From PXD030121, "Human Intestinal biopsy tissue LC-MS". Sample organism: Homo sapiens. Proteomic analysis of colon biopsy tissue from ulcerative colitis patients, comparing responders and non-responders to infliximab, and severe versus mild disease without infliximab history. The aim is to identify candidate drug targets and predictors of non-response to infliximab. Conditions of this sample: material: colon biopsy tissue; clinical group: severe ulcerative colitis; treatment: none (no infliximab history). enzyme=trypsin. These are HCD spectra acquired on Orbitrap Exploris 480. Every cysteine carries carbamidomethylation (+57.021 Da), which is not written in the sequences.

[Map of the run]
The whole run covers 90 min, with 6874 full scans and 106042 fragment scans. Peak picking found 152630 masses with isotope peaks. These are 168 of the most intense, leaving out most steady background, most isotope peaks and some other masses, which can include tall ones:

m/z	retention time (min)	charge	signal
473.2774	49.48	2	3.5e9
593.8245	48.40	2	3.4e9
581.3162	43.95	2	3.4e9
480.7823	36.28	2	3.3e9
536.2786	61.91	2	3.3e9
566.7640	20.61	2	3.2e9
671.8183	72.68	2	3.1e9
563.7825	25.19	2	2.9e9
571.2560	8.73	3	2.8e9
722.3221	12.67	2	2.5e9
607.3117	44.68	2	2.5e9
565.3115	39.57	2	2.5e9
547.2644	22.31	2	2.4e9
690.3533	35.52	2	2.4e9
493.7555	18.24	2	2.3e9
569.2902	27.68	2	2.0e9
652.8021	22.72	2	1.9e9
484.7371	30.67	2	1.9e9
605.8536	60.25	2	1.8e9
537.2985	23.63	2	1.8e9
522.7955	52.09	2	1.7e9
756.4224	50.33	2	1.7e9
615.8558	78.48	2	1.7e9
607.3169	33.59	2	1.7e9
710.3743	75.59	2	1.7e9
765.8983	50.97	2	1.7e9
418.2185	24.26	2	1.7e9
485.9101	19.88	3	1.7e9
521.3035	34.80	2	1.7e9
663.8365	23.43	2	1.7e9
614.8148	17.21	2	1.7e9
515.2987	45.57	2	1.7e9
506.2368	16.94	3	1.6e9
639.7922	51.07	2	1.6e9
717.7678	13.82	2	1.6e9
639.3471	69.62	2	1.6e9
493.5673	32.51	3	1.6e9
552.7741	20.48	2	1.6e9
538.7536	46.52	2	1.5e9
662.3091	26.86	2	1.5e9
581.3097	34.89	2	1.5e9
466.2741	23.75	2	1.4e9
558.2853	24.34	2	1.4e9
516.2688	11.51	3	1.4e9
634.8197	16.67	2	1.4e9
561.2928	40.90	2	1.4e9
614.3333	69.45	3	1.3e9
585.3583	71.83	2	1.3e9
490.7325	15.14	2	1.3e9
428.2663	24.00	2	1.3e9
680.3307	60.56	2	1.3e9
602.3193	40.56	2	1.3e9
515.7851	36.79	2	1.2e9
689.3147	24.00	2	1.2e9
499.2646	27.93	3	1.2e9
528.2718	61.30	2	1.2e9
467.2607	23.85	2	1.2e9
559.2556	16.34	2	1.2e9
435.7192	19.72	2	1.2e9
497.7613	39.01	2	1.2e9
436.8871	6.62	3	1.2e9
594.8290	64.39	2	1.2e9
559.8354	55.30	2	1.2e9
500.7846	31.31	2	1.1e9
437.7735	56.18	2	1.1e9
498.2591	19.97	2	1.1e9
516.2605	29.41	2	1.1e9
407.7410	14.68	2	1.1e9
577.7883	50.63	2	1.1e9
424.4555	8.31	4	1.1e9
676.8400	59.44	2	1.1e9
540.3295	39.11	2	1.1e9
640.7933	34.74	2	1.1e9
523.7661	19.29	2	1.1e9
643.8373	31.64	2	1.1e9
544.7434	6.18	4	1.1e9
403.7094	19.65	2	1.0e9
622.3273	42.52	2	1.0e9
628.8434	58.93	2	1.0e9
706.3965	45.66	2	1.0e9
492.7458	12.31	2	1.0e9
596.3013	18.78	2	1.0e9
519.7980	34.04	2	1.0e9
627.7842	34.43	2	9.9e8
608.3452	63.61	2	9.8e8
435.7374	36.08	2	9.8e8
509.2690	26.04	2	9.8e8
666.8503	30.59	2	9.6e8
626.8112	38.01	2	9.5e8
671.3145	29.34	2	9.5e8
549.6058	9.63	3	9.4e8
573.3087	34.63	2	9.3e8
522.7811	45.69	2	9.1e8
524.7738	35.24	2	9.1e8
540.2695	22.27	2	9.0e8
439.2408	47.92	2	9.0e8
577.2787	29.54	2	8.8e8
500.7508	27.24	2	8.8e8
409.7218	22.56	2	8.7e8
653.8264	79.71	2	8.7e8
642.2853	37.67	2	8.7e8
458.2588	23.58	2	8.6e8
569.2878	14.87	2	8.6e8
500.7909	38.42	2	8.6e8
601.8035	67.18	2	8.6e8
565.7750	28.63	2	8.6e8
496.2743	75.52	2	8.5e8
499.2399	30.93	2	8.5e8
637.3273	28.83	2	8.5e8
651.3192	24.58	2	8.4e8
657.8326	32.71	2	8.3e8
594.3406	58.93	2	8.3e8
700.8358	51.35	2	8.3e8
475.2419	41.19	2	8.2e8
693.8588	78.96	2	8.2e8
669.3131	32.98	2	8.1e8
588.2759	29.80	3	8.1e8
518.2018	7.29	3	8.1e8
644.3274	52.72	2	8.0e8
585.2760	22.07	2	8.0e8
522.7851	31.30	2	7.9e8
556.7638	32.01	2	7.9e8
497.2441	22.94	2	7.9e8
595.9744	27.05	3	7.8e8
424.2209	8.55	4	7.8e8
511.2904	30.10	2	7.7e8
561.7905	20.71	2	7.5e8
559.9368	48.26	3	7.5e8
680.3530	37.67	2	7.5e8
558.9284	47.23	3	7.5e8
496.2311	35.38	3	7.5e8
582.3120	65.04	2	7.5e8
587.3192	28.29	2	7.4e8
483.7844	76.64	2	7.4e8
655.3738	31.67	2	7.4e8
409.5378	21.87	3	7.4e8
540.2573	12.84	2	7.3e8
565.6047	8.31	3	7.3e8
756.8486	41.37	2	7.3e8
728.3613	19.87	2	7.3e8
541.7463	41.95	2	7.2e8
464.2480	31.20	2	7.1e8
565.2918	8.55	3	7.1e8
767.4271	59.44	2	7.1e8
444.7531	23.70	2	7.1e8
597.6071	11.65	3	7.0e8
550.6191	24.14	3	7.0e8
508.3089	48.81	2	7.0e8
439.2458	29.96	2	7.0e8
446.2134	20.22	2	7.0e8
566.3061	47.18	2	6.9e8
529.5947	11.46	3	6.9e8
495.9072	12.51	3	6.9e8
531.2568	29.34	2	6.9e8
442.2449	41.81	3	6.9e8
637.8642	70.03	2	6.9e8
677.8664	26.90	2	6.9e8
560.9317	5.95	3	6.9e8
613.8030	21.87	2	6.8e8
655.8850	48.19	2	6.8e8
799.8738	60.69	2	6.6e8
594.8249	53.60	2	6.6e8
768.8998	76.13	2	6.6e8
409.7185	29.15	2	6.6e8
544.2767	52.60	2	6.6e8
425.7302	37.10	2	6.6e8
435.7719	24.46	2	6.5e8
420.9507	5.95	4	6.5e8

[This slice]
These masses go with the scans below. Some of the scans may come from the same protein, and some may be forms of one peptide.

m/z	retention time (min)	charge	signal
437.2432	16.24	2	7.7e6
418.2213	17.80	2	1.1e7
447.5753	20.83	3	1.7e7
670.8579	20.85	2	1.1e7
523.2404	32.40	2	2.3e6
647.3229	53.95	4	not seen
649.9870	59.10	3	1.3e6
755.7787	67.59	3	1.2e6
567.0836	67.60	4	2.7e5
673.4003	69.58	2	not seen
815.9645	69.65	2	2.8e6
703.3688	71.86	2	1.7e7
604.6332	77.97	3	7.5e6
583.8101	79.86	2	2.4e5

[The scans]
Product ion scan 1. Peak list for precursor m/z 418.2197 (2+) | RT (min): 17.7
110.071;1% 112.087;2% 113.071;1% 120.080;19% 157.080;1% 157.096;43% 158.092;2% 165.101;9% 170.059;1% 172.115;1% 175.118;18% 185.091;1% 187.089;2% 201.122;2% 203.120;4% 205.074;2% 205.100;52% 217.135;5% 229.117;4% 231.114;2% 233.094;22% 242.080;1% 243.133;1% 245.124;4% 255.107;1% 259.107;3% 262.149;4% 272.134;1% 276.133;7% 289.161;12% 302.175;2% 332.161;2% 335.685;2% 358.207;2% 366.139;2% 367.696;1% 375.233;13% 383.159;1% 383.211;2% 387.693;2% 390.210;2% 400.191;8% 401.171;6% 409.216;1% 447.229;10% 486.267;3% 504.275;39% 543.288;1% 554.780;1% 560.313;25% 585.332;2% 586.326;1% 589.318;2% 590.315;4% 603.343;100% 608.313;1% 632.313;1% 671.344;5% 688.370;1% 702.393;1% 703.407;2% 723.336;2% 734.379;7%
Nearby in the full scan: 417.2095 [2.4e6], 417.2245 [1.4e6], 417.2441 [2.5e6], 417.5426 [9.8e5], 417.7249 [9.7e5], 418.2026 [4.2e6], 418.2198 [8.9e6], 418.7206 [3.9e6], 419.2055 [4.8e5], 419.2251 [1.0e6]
Peak identities: 112.087 -> Imm-R-17, 158.092 -> y1-17, 175.118 -> y1, 201.122 -> int. IS, 203.120 -> int. MV-28, 205.100 -> a2, 229.117 -> int. VE, 231.114 -> int. MV, 233.094 -> b2, 243.133 -> int. EI, 245.124 -> y2-17, 262.149 -> y2, 302.175 -> y5^2, 332.161 -> b3, 358.207 -> y3-17, 367.696 -> y6^2, 375.233 -> y3, 409.216 -> p-18^2, 486.267 -> y4-18, 504.275 -> y4, 585.332 -> y5-18, 603.343 -> y5, 734.379 -> y6
Sequence: TMVEISR
Match probability: 99%
Runners-up: none

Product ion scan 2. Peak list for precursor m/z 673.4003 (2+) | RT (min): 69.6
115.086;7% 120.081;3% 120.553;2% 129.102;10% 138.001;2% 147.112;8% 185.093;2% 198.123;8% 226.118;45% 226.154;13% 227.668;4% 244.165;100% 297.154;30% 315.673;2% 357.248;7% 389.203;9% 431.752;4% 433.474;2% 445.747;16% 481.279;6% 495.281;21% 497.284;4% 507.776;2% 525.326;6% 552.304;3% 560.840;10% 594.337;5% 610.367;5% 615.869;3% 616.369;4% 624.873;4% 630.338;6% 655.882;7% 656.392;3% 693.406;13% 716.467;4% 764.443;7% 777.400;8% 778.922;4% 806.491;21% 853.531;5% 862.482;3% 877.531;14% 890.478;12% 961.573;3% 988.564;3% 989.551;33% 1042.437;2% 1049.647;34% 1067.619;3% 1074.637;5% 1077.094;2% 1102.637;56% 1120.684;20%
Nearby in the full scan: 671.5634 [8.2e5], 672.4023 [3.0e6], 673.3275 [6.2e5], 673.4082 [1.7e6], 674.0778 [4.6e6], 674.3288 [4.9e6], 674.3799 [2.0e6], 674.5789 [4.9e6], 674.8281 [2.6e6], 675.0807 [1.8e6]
Peak identities: 120.081 -> Imm-F, 129.102 -> y1-18, 147.112 -> y1, 198.123 -> a2, 226.118 -> b2, 226.154 -> y2-18, 244.165 -> y2, 297.154 -> b3, 315.673 -> b6^2, 357.248 -> y3, 389.203 -> b7^2, 445.747 -> b8^2, 495.281 -> b9^2, 497.284 -> int. VHFL, 525.326 -> y9^2, 560.840 -> y10^2, 594.337 -> int. PVHFL, 616.369 -> y11-17^2, 624.873 -> y11^2, 630.338 -> b6, 693.406 -> int. PVHFLV, 716.467 -> y6, 777.400 -> b7, 853.531 -> y7, 890.478 -> b8, 989.551 -> b9, 1049.647 -> y9, 1074.637 -> a10, 1102.637 -> b10, 1120.684 -> y10
Sequence: PQAPVHFLVIPK
Match probability: 99%
Runners-up: none

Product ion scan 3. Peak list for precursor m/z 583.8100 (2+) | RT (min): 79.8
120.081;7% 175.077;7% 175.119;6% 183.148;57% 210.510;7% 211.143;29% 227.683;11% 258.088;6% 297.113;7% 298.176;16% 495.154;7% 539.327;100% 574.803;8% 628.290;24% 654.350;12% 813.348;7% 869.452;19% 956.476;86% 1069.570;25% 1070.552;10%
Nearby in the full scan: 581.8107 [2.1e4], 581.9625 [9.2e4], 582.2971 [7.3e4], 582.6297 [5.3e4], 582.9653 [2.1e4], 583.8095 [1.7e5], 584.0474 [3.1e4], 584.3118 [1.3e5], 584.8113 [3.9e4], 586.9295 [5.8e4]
Peak identities: 175.119 -> y1, 183.148 -> a2, 211.143 -> b2, 298.176 -> b3, 539.327 -> y5, 574.803 -> p-18^2, 628.290 -> b6, 654.350 -> y6, 869.452 -> y8, 956.476 -> y9, 1069.570 -> y10
Sequence: PLSSQDPAPVR
Match probability: 99%
Runners-up: none

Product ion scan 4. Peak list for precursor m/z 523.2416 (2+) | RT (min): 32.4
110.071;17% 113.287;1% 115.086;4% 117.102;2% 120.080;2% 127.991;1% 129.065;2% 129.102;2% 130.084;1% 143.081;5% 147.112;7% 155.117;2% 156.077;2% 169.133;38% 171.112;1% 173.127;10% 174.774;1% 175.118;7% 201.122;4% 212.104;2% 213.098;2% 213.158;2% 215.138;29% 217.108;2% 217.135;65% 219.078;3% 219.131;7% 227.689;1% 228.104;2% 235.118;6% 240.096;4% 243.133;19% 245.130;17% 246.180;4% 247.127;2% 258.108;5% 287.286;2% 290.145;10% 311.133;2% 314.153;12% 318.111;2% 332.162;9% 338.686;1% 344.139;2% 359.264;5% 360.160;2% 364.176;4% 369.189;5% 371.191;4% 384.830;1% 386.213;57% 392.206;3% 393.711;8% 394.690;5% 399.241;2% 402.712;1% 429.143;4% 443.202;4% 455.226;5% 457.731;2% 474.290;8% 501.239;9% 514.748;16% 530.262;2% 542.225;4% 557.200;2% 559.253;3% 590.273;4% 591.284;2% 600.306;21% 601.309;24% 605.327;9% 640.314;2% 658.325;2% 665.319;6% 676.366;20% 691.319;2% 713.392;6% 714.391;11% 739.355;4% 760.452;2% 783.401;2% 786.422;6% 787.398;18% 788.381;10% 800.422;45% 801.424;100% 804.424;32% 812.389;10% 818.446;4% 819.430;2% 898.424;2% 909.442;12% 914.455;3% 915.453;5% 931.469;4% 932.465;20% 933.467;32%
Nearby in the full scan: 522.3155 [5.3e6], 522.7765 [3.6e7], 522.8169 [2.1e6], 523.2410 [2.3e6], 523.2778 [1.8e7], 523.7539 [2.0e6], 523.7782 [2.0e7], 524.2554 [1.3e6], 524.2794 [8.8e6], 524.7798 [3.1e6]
Peak identities: 110.071 -> Imm-H, 115.086 -> a2, 120.080 -> Imm-F, 143.081 -> b2, 156.077 -> y1, 213.098 -> y2, 240.096 -> b3-18, 258.108 -> b3, 344.139 -> y3, 394.690 -> y7^2, 443.202 -> y4, 590.273 -> y5, 691.319 -> y6, 788.381 -> y7
Sequence: AADPTFVMGH
Match probability: 90%
Runners-up: none

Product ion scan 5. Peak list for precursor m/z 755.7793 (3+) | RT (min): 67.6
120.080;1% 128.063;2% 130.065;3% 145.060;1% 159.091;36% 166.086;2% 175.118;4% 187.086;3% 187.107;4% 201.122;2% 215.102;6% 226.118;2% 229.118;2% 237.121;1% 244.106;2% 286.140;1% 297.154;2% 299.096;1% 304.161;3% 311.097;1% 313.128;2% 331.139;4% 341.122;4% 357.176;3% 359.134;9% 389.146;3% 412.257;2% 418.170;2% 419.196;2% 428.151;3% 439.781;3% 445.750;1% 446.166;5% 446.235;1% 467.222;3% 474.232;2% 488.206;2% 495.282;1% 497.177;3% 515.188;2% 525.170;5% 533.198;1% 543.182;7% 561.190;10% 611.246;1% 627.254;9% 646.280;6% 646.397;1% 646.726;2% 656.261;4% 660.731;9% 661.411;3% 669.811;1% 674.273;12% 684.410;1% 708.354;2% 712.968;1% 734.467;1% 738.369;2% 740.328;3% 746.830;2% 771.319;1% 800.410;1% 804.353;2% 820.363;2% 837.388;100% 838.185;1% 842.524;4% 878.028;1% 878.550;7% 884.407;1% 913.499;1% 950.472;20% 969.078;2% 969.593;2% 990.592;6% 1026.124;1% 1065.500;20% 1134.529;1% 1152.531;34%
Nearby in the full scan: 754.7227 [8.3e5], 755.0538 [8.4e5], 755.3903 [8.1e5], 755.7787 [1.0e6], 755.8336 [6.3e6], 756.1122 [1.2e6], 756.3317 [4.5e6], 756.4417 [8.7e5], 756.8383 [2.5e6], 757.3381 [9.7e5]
Peak identities: -
Sequence: no reliable match

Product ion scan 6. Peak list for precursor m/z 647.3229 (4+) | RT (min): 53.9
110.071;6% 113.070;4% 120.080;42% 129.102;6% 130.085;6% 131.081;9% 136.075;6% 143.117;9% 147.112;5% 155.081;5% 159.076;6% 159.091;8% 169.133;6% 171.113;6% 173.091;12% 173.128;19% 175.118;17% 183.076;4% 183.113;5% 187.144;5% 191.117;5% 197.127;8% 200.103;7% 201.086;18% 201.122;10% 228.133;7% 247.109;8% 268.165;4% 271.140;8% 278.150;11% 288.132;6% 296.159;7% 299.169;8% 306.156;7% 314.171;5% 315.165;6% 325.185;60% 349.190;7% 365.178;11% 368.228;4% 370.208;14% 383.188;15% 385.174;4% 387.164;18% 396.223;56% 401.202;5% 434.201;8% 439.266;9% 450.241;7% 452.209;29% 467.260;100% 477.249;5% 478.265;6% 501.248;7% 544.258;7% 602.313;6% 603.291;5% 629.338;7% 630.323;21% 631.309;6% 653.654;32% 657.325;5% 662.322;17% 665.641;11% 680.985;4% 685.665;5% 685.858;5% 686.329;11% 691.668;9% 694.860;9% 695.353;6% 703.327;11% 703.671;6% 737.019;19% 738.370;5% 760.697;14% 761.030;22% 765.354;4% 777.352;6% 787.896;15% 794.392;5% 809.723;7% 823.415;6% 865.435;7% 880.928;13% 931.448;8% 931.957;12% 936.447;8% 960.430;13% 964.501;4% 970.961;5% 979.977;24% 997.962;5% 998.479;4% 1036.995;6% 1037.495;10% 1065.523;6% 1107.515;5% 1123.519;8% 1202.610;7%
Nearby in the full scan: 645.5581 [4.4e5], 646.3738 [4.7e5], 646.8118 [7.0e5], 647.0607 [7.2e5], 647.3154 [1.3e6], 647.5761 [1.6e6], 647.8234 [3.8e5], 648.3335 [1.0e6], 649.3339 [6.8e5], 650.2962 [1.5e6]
Peak identities: 110.071 -> Imm-H, 129.102 -> y1-18, 130.085 -> y1-17, 147.112 -> y1, 159.091 -> Imm-W, 173.091 -> a2, 183.076 -> b2-18, 201.086 -> b2, 278.150 -> y2, 296.159 -> b3-18, 314.171 -> b3, 315.165 -> int. SIN, 325.185 -> int. INP, 383.188 -> b4-18, 401.202 -> b4, 544.258 -> y4, 653.654 -> y17^3, 685.858 -> y12-18^2, 691.668 -> y18^3, 694.860 -> y12^2, 787.896 -> y13^2, 794.392 -> y6, 823.415 -> y14^2, 865.435 -> y7, 880.928 -> y15^2, 931.448 -> y16^2, 931.957 -> y16^2+i, 964.501 -> y8, 979.977 -> y17^2, 1036.995 -> y18^2, 1037.495 -> y18^2+i, 1202.610 -> y10
Sequence: EALSINPTDAWSVHTVAHIHEMK
Match probability: 99%
Runners-up: none

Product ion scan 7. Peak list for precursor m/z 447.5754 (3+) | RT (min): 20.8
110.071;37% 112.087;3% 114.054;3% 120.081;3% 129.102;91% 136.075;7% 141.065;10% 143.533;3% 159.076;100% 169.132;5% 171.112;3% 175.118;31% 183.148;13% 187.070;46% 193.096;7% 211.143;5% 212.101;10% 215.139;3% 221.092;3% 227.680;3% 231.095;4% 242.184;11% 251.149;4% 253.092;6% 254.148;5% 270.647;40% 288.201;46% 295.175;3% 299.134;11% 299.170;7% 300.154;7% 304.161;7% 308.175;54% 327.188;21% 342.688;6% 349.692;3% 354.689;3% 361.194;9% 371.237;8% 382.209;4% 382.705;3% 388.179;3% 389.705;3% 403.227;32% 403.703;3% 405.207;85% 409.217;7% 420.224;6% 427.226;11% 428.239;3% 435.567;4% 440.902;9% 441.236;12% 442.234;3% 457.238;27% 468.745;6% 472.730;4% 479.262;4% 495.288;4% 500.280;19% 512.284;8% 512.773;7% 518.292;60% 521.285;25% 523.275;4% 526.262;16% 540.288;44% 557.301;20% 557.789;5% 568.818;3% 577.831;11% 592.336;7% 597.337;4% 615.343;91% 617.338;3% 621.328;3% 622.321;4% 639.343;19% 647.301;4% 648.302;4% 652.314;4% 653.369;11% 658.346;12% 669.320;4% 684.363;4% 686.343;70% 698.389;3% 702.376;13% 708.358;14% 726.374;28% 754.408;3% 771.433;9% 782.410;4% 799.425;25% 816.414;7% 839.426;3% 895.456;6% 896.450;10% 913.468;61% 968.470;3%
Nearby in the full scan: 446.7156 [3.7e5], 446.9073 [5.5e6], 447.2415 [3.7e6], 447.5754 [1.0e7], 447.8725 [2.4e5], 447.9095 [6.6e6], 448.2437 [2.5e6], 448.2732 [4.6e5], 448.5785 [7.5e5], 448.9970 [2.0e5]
Peak identities: 112.087 -> Imm-R-17, 159.076 -> a2, 175.118 -> y1, 183.148 -> int. PL-28, 187.070 -> b2, 211.143 -> int. PL, 212.101 -> int. PN, 215.139 -> int. LT, 231.095 -> int. TE, 242.184 -> int. LK, 254.148 -> b5-18^2, 299.134 -> int. PNS, 299.170 -> y5-18^2, 300.154 -> b3, 304.161 -> y2, 308.175 -> y5^2, 342.688 -> y6-18^2, 354.689 -> b7-18^2, 388.179 -> y3-17, 403.703 -> b8-17^2, 405.207 -> y3, 427.226 -> int. KPNS, 441.236 -> int. PLTE, 457.238 -> y8^2, 500.280 -> y4-18, 512.284 -> y9-18^2, 512.773 -> y9-17^2, 518.292 -> y4, 521.285 -> y9^2, 568.818 -> y10-18^2, 577.831 -> y10^2, 597.337 -> y5-18, 615.343 -> y5, 621.328 -> b6-18, 622.321 -> b6-17, 639.343 -> b6, 684.363 -> y6-18, 702.376 -> y6, 708.358 -> b7-18, 726.374 -> b7, 816.414 -> y7, 895.456 -> y8-18, 896.450 -> y8-17, 913.468 -> y8
Sequence: DALKPNSPLTER
Match probability: 99%
Runners-up: none

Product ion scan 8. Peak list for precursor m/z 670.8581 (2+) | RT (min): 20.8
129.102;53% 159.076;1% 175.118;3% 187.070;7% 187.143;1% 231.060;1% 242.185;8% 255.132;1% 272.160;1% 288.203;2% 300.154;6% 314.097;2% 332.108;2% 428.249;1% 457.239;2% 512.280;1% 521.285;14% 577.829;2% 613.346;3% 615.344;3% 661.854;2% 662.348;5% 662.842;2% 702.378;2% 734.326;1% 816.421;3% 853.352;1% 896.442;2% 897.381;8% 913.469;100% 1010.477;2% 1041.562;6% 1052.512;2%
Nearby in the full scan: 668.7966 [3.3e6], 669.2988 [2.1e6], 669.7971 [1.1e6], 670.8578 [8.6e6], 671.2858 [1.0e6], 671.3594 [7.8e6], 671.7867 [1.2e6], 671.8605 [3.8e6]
Same neutral mass as scan 7, at another charge and at about the same time. The peaks in common include scan 7's y1, y5, y6, y7, y8, y8^2, y9^2 and y10^2.
Peak identities: 159.076 -> a2, 175.118 -> y1, 187.070 -> b2, 242.185 -> int. LK, 272.160 -> a3, 300.154 -> b3, 428.249 -> b4, 457.239 -> y8^2, 512.280 -> y9-18^2, 521.285 -> y9^2, 577.829 -> y10^2, 613.346 -> y11^2, 615.344 -> y5, 661.854 -> p-18^2, 662.348 -> p-17^2, 702.378 -> y6, 816.421 -> y7, 896.442 -> y8-17, 913.469 -> y8, 1041.562 -> y9
Sequence: DALKPNSPLTER
Match probability: 99%
Runners-up: none

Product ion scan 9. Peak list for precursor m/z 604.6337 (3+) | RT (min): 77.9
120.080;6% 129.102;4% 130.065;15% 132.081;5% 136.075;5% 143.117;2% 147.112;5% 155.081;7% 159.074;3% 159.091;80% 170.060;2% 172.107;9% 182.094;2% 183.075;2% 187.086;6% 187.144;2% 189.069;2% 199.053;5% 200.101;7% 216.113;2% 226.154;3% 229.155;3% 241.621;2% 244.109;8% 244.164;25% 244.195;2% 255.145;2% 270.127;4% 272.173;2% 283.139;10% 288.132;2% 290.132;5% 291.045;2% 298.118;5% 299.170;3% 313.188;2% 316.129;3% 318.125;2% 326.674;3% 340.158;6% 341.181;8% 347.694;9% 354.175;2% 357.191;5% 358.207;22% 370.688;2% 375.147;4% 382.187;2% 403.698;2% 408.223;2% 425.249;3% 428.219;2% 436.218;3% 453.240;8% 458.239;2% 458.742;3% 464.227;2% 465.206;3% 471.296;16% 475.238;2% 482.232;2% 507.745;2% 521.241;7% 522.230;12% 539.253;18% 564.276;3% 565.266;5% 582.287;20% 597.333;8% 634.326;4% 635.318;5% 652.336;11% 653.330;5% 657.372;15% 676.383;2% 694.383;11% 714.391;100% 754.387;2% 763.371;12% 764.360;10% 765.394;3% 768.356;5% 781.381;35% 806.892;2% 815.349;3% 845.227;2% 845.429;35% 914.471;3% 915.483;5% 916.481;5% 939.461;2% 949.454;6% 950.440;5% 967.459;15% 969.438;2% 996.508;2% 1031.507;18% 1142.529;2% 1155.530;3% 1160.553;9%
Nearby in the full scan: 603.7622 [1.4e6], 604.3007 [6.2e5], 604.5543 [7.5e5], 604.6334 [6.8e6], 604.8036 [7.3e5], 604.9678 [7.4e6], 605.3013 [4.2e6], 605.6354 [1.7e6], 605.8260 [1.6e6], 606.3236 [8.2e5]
Peak identities: 155.081 -> int. PG, 159.091 -> Imm-W, 172.107 -> a2, 182.094 -> b2-18, 183.075 -> b2-17, 189.069 -> int. MG, 200.101 -> b2, 283.139 -> int. PGQ, 288.132 -> int. EW-28, 290.132 -> int. WM-28, 298.118 -> int. EW-18, 299.170 -> int. QGL, 316.129 -> int. EW, 318.125 -> int. WM, 340.158 -> int. PGQG, 354.175 -> b4, 375.147 -> int. WMG, 453.240 -> int. PGQGL, 464.227 -> b5-18, 465.206 -> b5-17, 482.232 -> b5, 521.241 -> b6-18, 522.230 -> b6-17, 539.253 -> b6, 582.287 -> int. PGQGLE, 634.326 -> b7-18, 635.318 -> b7-17, 652.336 -> b7, 714.391 -> y8, 763.371 -> b8-18, 764.360 -> b8-17, 781.381 -> b8, 845.429 -> y9, 939.461 -> a9, 949.454 -> b9-18, 950.440 -> b9-17, 967.459 -> b9, 1031.507 -> y10, 1142.529 -> y11-18, 1155.530 -> b11, 1160.553 -> y11
Sequence: QAPGQGLEWMGIINPSGG
Match probability: 90%
Runners-up: none

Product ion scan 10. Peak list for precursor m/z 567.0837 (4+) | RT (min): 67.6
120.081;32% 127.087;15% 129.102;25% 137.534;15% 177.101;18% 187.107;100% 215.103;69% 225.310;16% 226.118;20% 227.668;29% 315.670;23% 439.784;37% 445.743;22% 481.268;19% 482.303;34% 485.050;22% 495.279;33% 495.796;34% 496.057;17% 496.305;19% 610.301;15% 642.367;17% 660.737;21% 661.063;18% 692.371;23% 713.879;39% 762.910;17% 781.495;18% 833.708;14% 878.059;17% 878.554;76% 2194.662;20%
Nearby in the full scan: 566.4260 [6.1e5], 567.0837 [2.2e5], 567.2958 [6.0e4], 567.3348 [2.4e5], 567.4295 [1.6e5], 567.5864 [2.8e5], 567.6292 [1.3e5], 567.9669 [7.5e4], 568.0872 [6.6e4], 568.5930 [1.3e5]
Peak identities: 120.081 -> Imm-F, 187.107 -> a2, 215.103 -> b2, 226.118 -> int. PQ, 439.784 -> y7^2, 482.303 -> y4, 660.737 -> y17^3, 781.495 -> y6, 878.059 -> y15^2, 878.554 -> y7
Sequence: DVAPQAPVHFLVIPK(carb)KPIPR
Match probability: 20%
Runners-up: DVAPQAPVHFLVIPKK(carb)PIPR (20%)
The peaks do not settle the modification site.

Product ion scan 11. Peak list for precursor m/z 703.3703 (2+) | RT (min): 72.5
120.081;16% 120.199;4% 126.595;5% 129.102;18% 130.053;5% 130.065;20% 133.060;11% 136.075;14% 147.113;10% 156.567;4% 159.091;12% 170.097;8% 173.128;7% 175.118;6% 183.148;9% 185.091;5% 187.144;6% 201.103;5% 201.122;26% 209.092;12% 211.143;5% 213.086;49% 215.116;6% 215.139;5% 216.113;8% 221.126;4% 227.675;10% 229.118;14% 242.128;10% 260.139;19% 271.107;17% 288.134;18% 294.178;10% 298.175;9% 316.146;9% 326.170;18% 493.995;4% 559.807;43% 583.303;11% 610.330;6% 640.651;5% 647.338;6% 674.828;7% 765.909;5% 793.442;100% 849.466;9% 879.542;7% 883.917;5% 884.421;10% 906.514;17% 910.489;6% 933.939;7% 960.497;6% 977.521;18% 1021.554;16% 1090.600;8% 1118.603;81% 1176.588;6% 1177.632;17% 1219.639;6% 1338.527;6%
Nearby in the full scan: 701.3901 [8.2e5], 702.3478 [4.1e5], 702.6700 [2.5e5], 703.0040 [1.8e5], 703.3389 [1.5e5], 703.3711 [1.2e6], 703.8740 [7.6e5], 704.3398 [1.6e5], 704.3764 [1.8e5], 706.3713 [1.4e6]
Peak identities: 129.102 -> y1-18, 136.075 -> Imm-Y, 147.113 -> y1, 159.091 -> Imm-W, 173.128 -> int. LS-28, 183.148 -> int. IP-28, 185.091 -> int. PD-28, 201.122 -> int. LS, 211.143 -> int. IP, 213.086 -> int. PD, 229.118 -> int. DI, 260.139 -> a2, 288.134 -> b2, 298.175 -> int. PLS, 326.170 -> int. PDI, 559.807 -> y10^2, 583.303 -> y5, 610.330 -> y11^2, 647.338 -> int. PLSSYV, 793.442 -> y7, 906.514 -> y8, 1021.554 -> y9, 1118.603 -> y10, 1219.639 -> y11
Sequence: WTPDIPLSSYVK
Match probability: 99%
Runners-up: none

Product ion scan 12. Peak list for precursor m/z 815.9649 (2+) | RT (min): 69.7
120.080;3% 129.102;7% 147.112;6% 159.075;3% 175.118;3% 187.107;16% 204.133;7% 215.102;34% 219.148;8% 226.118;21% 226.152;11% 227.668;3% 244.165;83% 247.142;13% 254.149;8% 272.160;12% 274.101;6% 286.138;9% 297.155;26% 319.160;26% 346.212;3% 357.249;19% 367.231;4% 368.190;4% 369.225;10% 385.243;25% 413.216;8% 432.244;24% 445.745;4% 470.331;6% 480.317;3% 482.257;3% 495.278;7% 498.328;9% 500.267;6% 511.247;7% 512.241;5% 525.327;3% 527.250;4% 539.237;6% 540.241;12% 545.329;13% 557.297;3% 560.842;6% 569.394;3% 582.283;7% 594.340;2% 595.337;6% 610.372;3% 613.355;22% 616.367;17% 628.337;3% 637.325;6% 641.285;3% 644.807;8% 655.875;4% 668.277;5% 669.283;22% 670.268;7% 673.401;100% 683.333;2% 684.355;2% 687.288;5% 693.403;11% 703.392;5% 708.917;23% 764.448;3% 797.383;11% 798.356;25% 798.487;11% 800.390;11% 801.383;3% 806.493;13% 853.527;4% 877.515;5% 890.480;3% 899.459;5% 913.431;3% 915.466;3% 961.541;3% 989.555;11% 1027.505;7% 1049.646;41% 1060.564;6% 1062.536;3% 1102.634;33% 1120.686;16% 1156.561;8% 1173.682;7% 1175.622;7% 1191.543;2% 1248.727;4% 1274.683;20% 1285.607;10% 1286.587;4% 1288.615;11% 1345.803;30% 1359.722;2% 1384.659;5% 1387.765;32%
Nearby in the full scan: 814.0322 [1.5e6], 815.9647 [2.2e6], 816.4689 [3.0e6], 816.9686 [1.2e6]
Compared with scan 2, the neutral mass is about 285.13 Da heavier. Recurring here: scan 2's y1, y2, y3, y7, y9, y9^2, y10 and y10^2. Moved by the same mass: scan 2's b2 to 511.247 (b5 here), b3 to 582.283 (b6 here), b6 to 915.466 (b9 here), b7 to 1062.536 (b10 here), b8 to 1175.622 (b11 here).
Peak identities: 120.080 -> Imm-F, 129.102 -> y1-18, 147.112 -> y1, 187.107 -> a2, 215.102 -> b2, 226.118 -> int. PQ, 244.165 -> y2, 286.138 -> b3, 297.155 -> int. APQ, 357.249 -> y3, 368.190 -> int. APQA, 511.247 -> b5, 525.327 -> y9^2, 560.842 -> y10^2, 569.394 -> y5, 582.283 -> b6, 594.340 -> int. PVHFL, 616.367 -> y11-17^2, 673.401 -> y12^2, 693.403 -> int. PVHFLV, 708.917 -> y13^2, 853.527 -> y7, 915.466 -> b9, 1049.646 -> y9, 1062.536 -> b10, 1120.686 -> y10, 1175.622 -> b11, 1248.727 -> y11, 1274.683 -> b12, 1345.803 -> y12, 1387.765 -> b13
Sequence: DVAPQAPVHFLVIPK
Match probability: 99%
Runners-up: none

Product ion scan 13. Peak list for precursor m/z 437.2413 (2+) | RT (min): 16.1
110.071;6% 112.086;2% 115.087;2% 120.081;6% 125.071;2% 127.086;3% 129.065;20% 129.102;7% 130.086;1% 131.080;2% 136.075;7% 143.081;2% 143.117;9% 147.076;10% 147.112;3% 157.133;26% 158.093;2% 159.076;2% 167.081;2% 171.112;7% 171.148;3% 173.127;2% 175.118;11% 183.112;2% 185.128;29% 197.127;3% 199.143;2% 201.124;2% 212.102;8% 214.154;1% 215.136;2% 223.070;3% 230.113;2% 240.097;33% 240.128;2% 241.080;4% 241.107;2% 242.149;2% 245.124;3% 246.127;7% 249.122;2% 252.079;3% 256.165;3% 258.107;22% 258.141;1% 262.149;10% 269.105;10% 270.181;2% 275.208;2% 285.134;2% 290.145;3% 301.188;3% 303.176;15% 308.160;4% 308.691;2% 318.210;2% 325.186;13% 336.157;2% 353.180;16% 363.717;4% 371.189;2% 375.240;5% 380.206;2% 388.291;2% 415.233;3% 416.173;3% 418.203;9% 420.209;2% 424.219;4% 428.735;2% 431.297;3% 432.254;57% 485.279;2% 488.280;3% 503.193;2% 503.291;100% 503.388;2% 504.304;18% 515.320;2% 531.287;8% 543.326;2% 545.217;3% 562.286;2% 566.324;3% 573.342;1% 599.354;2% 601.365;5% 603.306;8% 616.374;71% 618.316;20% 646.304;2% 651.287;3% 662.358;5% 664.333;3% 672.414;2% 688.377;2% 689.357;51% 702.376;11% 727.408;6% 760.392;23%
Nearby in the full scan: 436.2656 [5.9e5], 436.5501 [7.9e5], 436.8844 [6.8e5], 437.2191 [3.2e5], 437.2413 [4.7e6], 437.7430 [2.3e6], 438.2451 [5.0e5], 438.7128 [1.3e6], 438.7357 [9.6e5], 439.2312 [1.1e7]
Peak identities: 112.086 -> Imm-R-17, 129.065 -> int. AG, 143.117 -> int. GL-28, 157.133 -> int. IA-28, 158.093 -> y1-17, 171.112 -> int. GL, 173.127 -> int. LS-28, 175.118 -> y1, 183.112 -> int. LS-18, 185.128 -> int. IA, 201.124 -> int. LS, 214.154 -> int. QI-28, 230.113 -> a2, 240.097 -> b2-18, 241.080 -> b2-17, 242.149 -> int. QI, 245.124 -> y2-17, 258.107 -> b2, 262.149 -> y2, 308.691 -> y6^2, 353.180 -> b3-18, 363.717 -> y7-18^2, 371.189 -> b3, 424.219 -> b4-18, 432.254 -> y4, 485.279 -> y5-18, 503.291 -> y5, 616.374 -> y6, 727.408 -> y7-17
Sequence: EQIAGLSR
Match probability: 90%
Runners-up: none

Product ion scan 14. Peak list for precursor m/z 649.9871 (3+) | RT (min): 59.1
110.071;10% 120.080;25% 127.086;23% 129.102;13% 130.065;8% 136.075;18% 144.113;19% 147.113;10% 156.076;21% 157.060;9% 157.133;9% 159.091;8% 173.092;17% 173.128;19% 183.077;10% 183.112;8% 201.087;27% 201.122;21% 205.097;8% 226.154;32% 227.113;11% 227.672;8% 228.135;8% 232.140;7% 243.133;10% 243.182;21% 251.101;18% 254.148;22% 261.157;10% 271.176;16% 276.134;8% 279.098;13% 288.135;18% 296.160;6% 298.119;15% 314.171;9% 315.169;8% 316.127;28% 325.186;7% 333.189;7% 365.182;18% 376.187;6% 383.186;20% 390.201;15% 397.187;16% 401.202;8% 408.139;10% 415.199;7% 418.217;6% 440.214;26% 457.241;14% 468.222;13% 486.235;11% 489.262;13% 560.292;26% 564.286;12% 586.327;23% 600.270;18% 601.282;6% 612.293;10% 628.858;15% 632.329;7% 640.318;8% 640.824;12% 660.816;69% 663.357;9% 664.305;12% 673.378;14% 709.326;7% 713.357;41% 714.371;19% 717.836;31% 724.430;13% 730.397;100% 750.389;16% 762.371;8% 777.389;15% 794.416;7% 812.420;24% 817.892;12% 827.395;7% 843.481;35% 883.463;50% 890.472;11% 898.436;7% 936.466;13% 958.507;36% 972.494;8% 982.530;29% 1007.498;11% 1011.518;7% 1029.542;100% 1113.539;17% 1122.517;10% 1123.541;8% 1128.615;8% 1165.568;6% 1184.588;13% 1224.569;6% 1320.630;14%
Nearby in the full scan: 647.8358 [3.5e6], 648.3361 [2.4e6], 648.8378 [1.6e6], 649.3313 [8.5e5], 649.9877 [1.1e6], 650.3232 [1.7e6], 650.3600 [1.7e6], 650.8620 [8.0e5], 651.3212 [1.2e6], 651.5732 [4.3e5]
Against scan 6, the neutral mass is about 638.32 Da lighter. The peaks in common include scan 6's b2, b3 and b4. Shifted by that mass, divided by the ion's charge: scan 6's y7 to 227.113 (y2 here), y10 to 564.286 (y5 here), y16^2 to 612.293 (y11^2 here), y17^2 to 660.816 (y12^2 here), y18^2 to 717.836 (y13^2 here).
Peak identities: 110.071 -> Imm-H, 156.076 -> y1, 159.091 -> Imm-W, 173.092 -> a2, 183.077 -> b2-18, 201.087 -> b2, 227.113 -> y2, 296.160 -> b3-18, 314.171 -> b3, 325.186 -> int. INP, 383.186 -> b4-18, 401.202 -> b4, 564.286 -> y5, 612.293 -> y11^2, 660.816 -> y12^2, 663.357 -> y6, 709.326 -> y13-17^2, 717.836 -> y13^2, 750.389 -> y7, 817.892 -> y15^2, 936.466 -> y8, 1007.498 -> y9, 1122.517 -> y10, 1320.630 -> y12
Sequence: EALSINPTDAWSVHTVAH
Match probability: 99%
Runners-up: none

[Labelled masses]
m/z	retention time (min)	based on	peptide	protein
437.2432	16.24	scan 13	EQIAGLSR	-
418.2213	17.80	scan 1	TMVEISR	TTC38
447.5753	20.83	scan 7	DALKPNSPLTER	TTC38
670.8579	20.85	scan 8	DALKPNSPLTER	TTC38
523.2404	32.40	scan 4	AADPTFVMGH	TTC38
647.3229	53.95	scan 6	EALSINPTDAWSVHTVAHIHEMK	TTC38
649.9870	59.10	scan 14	EALSINPTDAWSVHTVAH	TTC38
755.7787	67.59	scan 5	no label	-
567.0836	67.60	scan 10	DVAPQAPVHFLVIPK(carb)KPIPR (only a guess)	HINT2, if the peptide is right
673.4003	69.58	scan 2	PQAPVHFLVIPK	HINT2
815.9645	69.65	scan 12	DVAPQAPVHFLVIPK	HINT2
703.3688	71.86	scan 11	WTPDIPLSSYVK	TTC38
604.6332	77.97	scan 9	QAPGQGLEWMGIINPSGG	IGHV1-46
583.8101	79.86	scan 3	PLSSQDPAPVR	PCCB

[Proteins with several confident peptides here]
- Scans 1, 4, 6, 7, 8, 11 and 14: 6 peptides of Tetratricopeptide repeat protein 38 (TTC38, Q5R3I4). These scans cover residues 59-68, 95-101, 172-183, 205-227 and 446-457 of its 469 residues.
- Scans 2 and 12: 2 peptides of Adenosine 5'-monophosphoramidase HINT2 (HINT2, Q9BX68). These scans cover residues 80-94 of its 163 residues. Scan 10 may belong here too.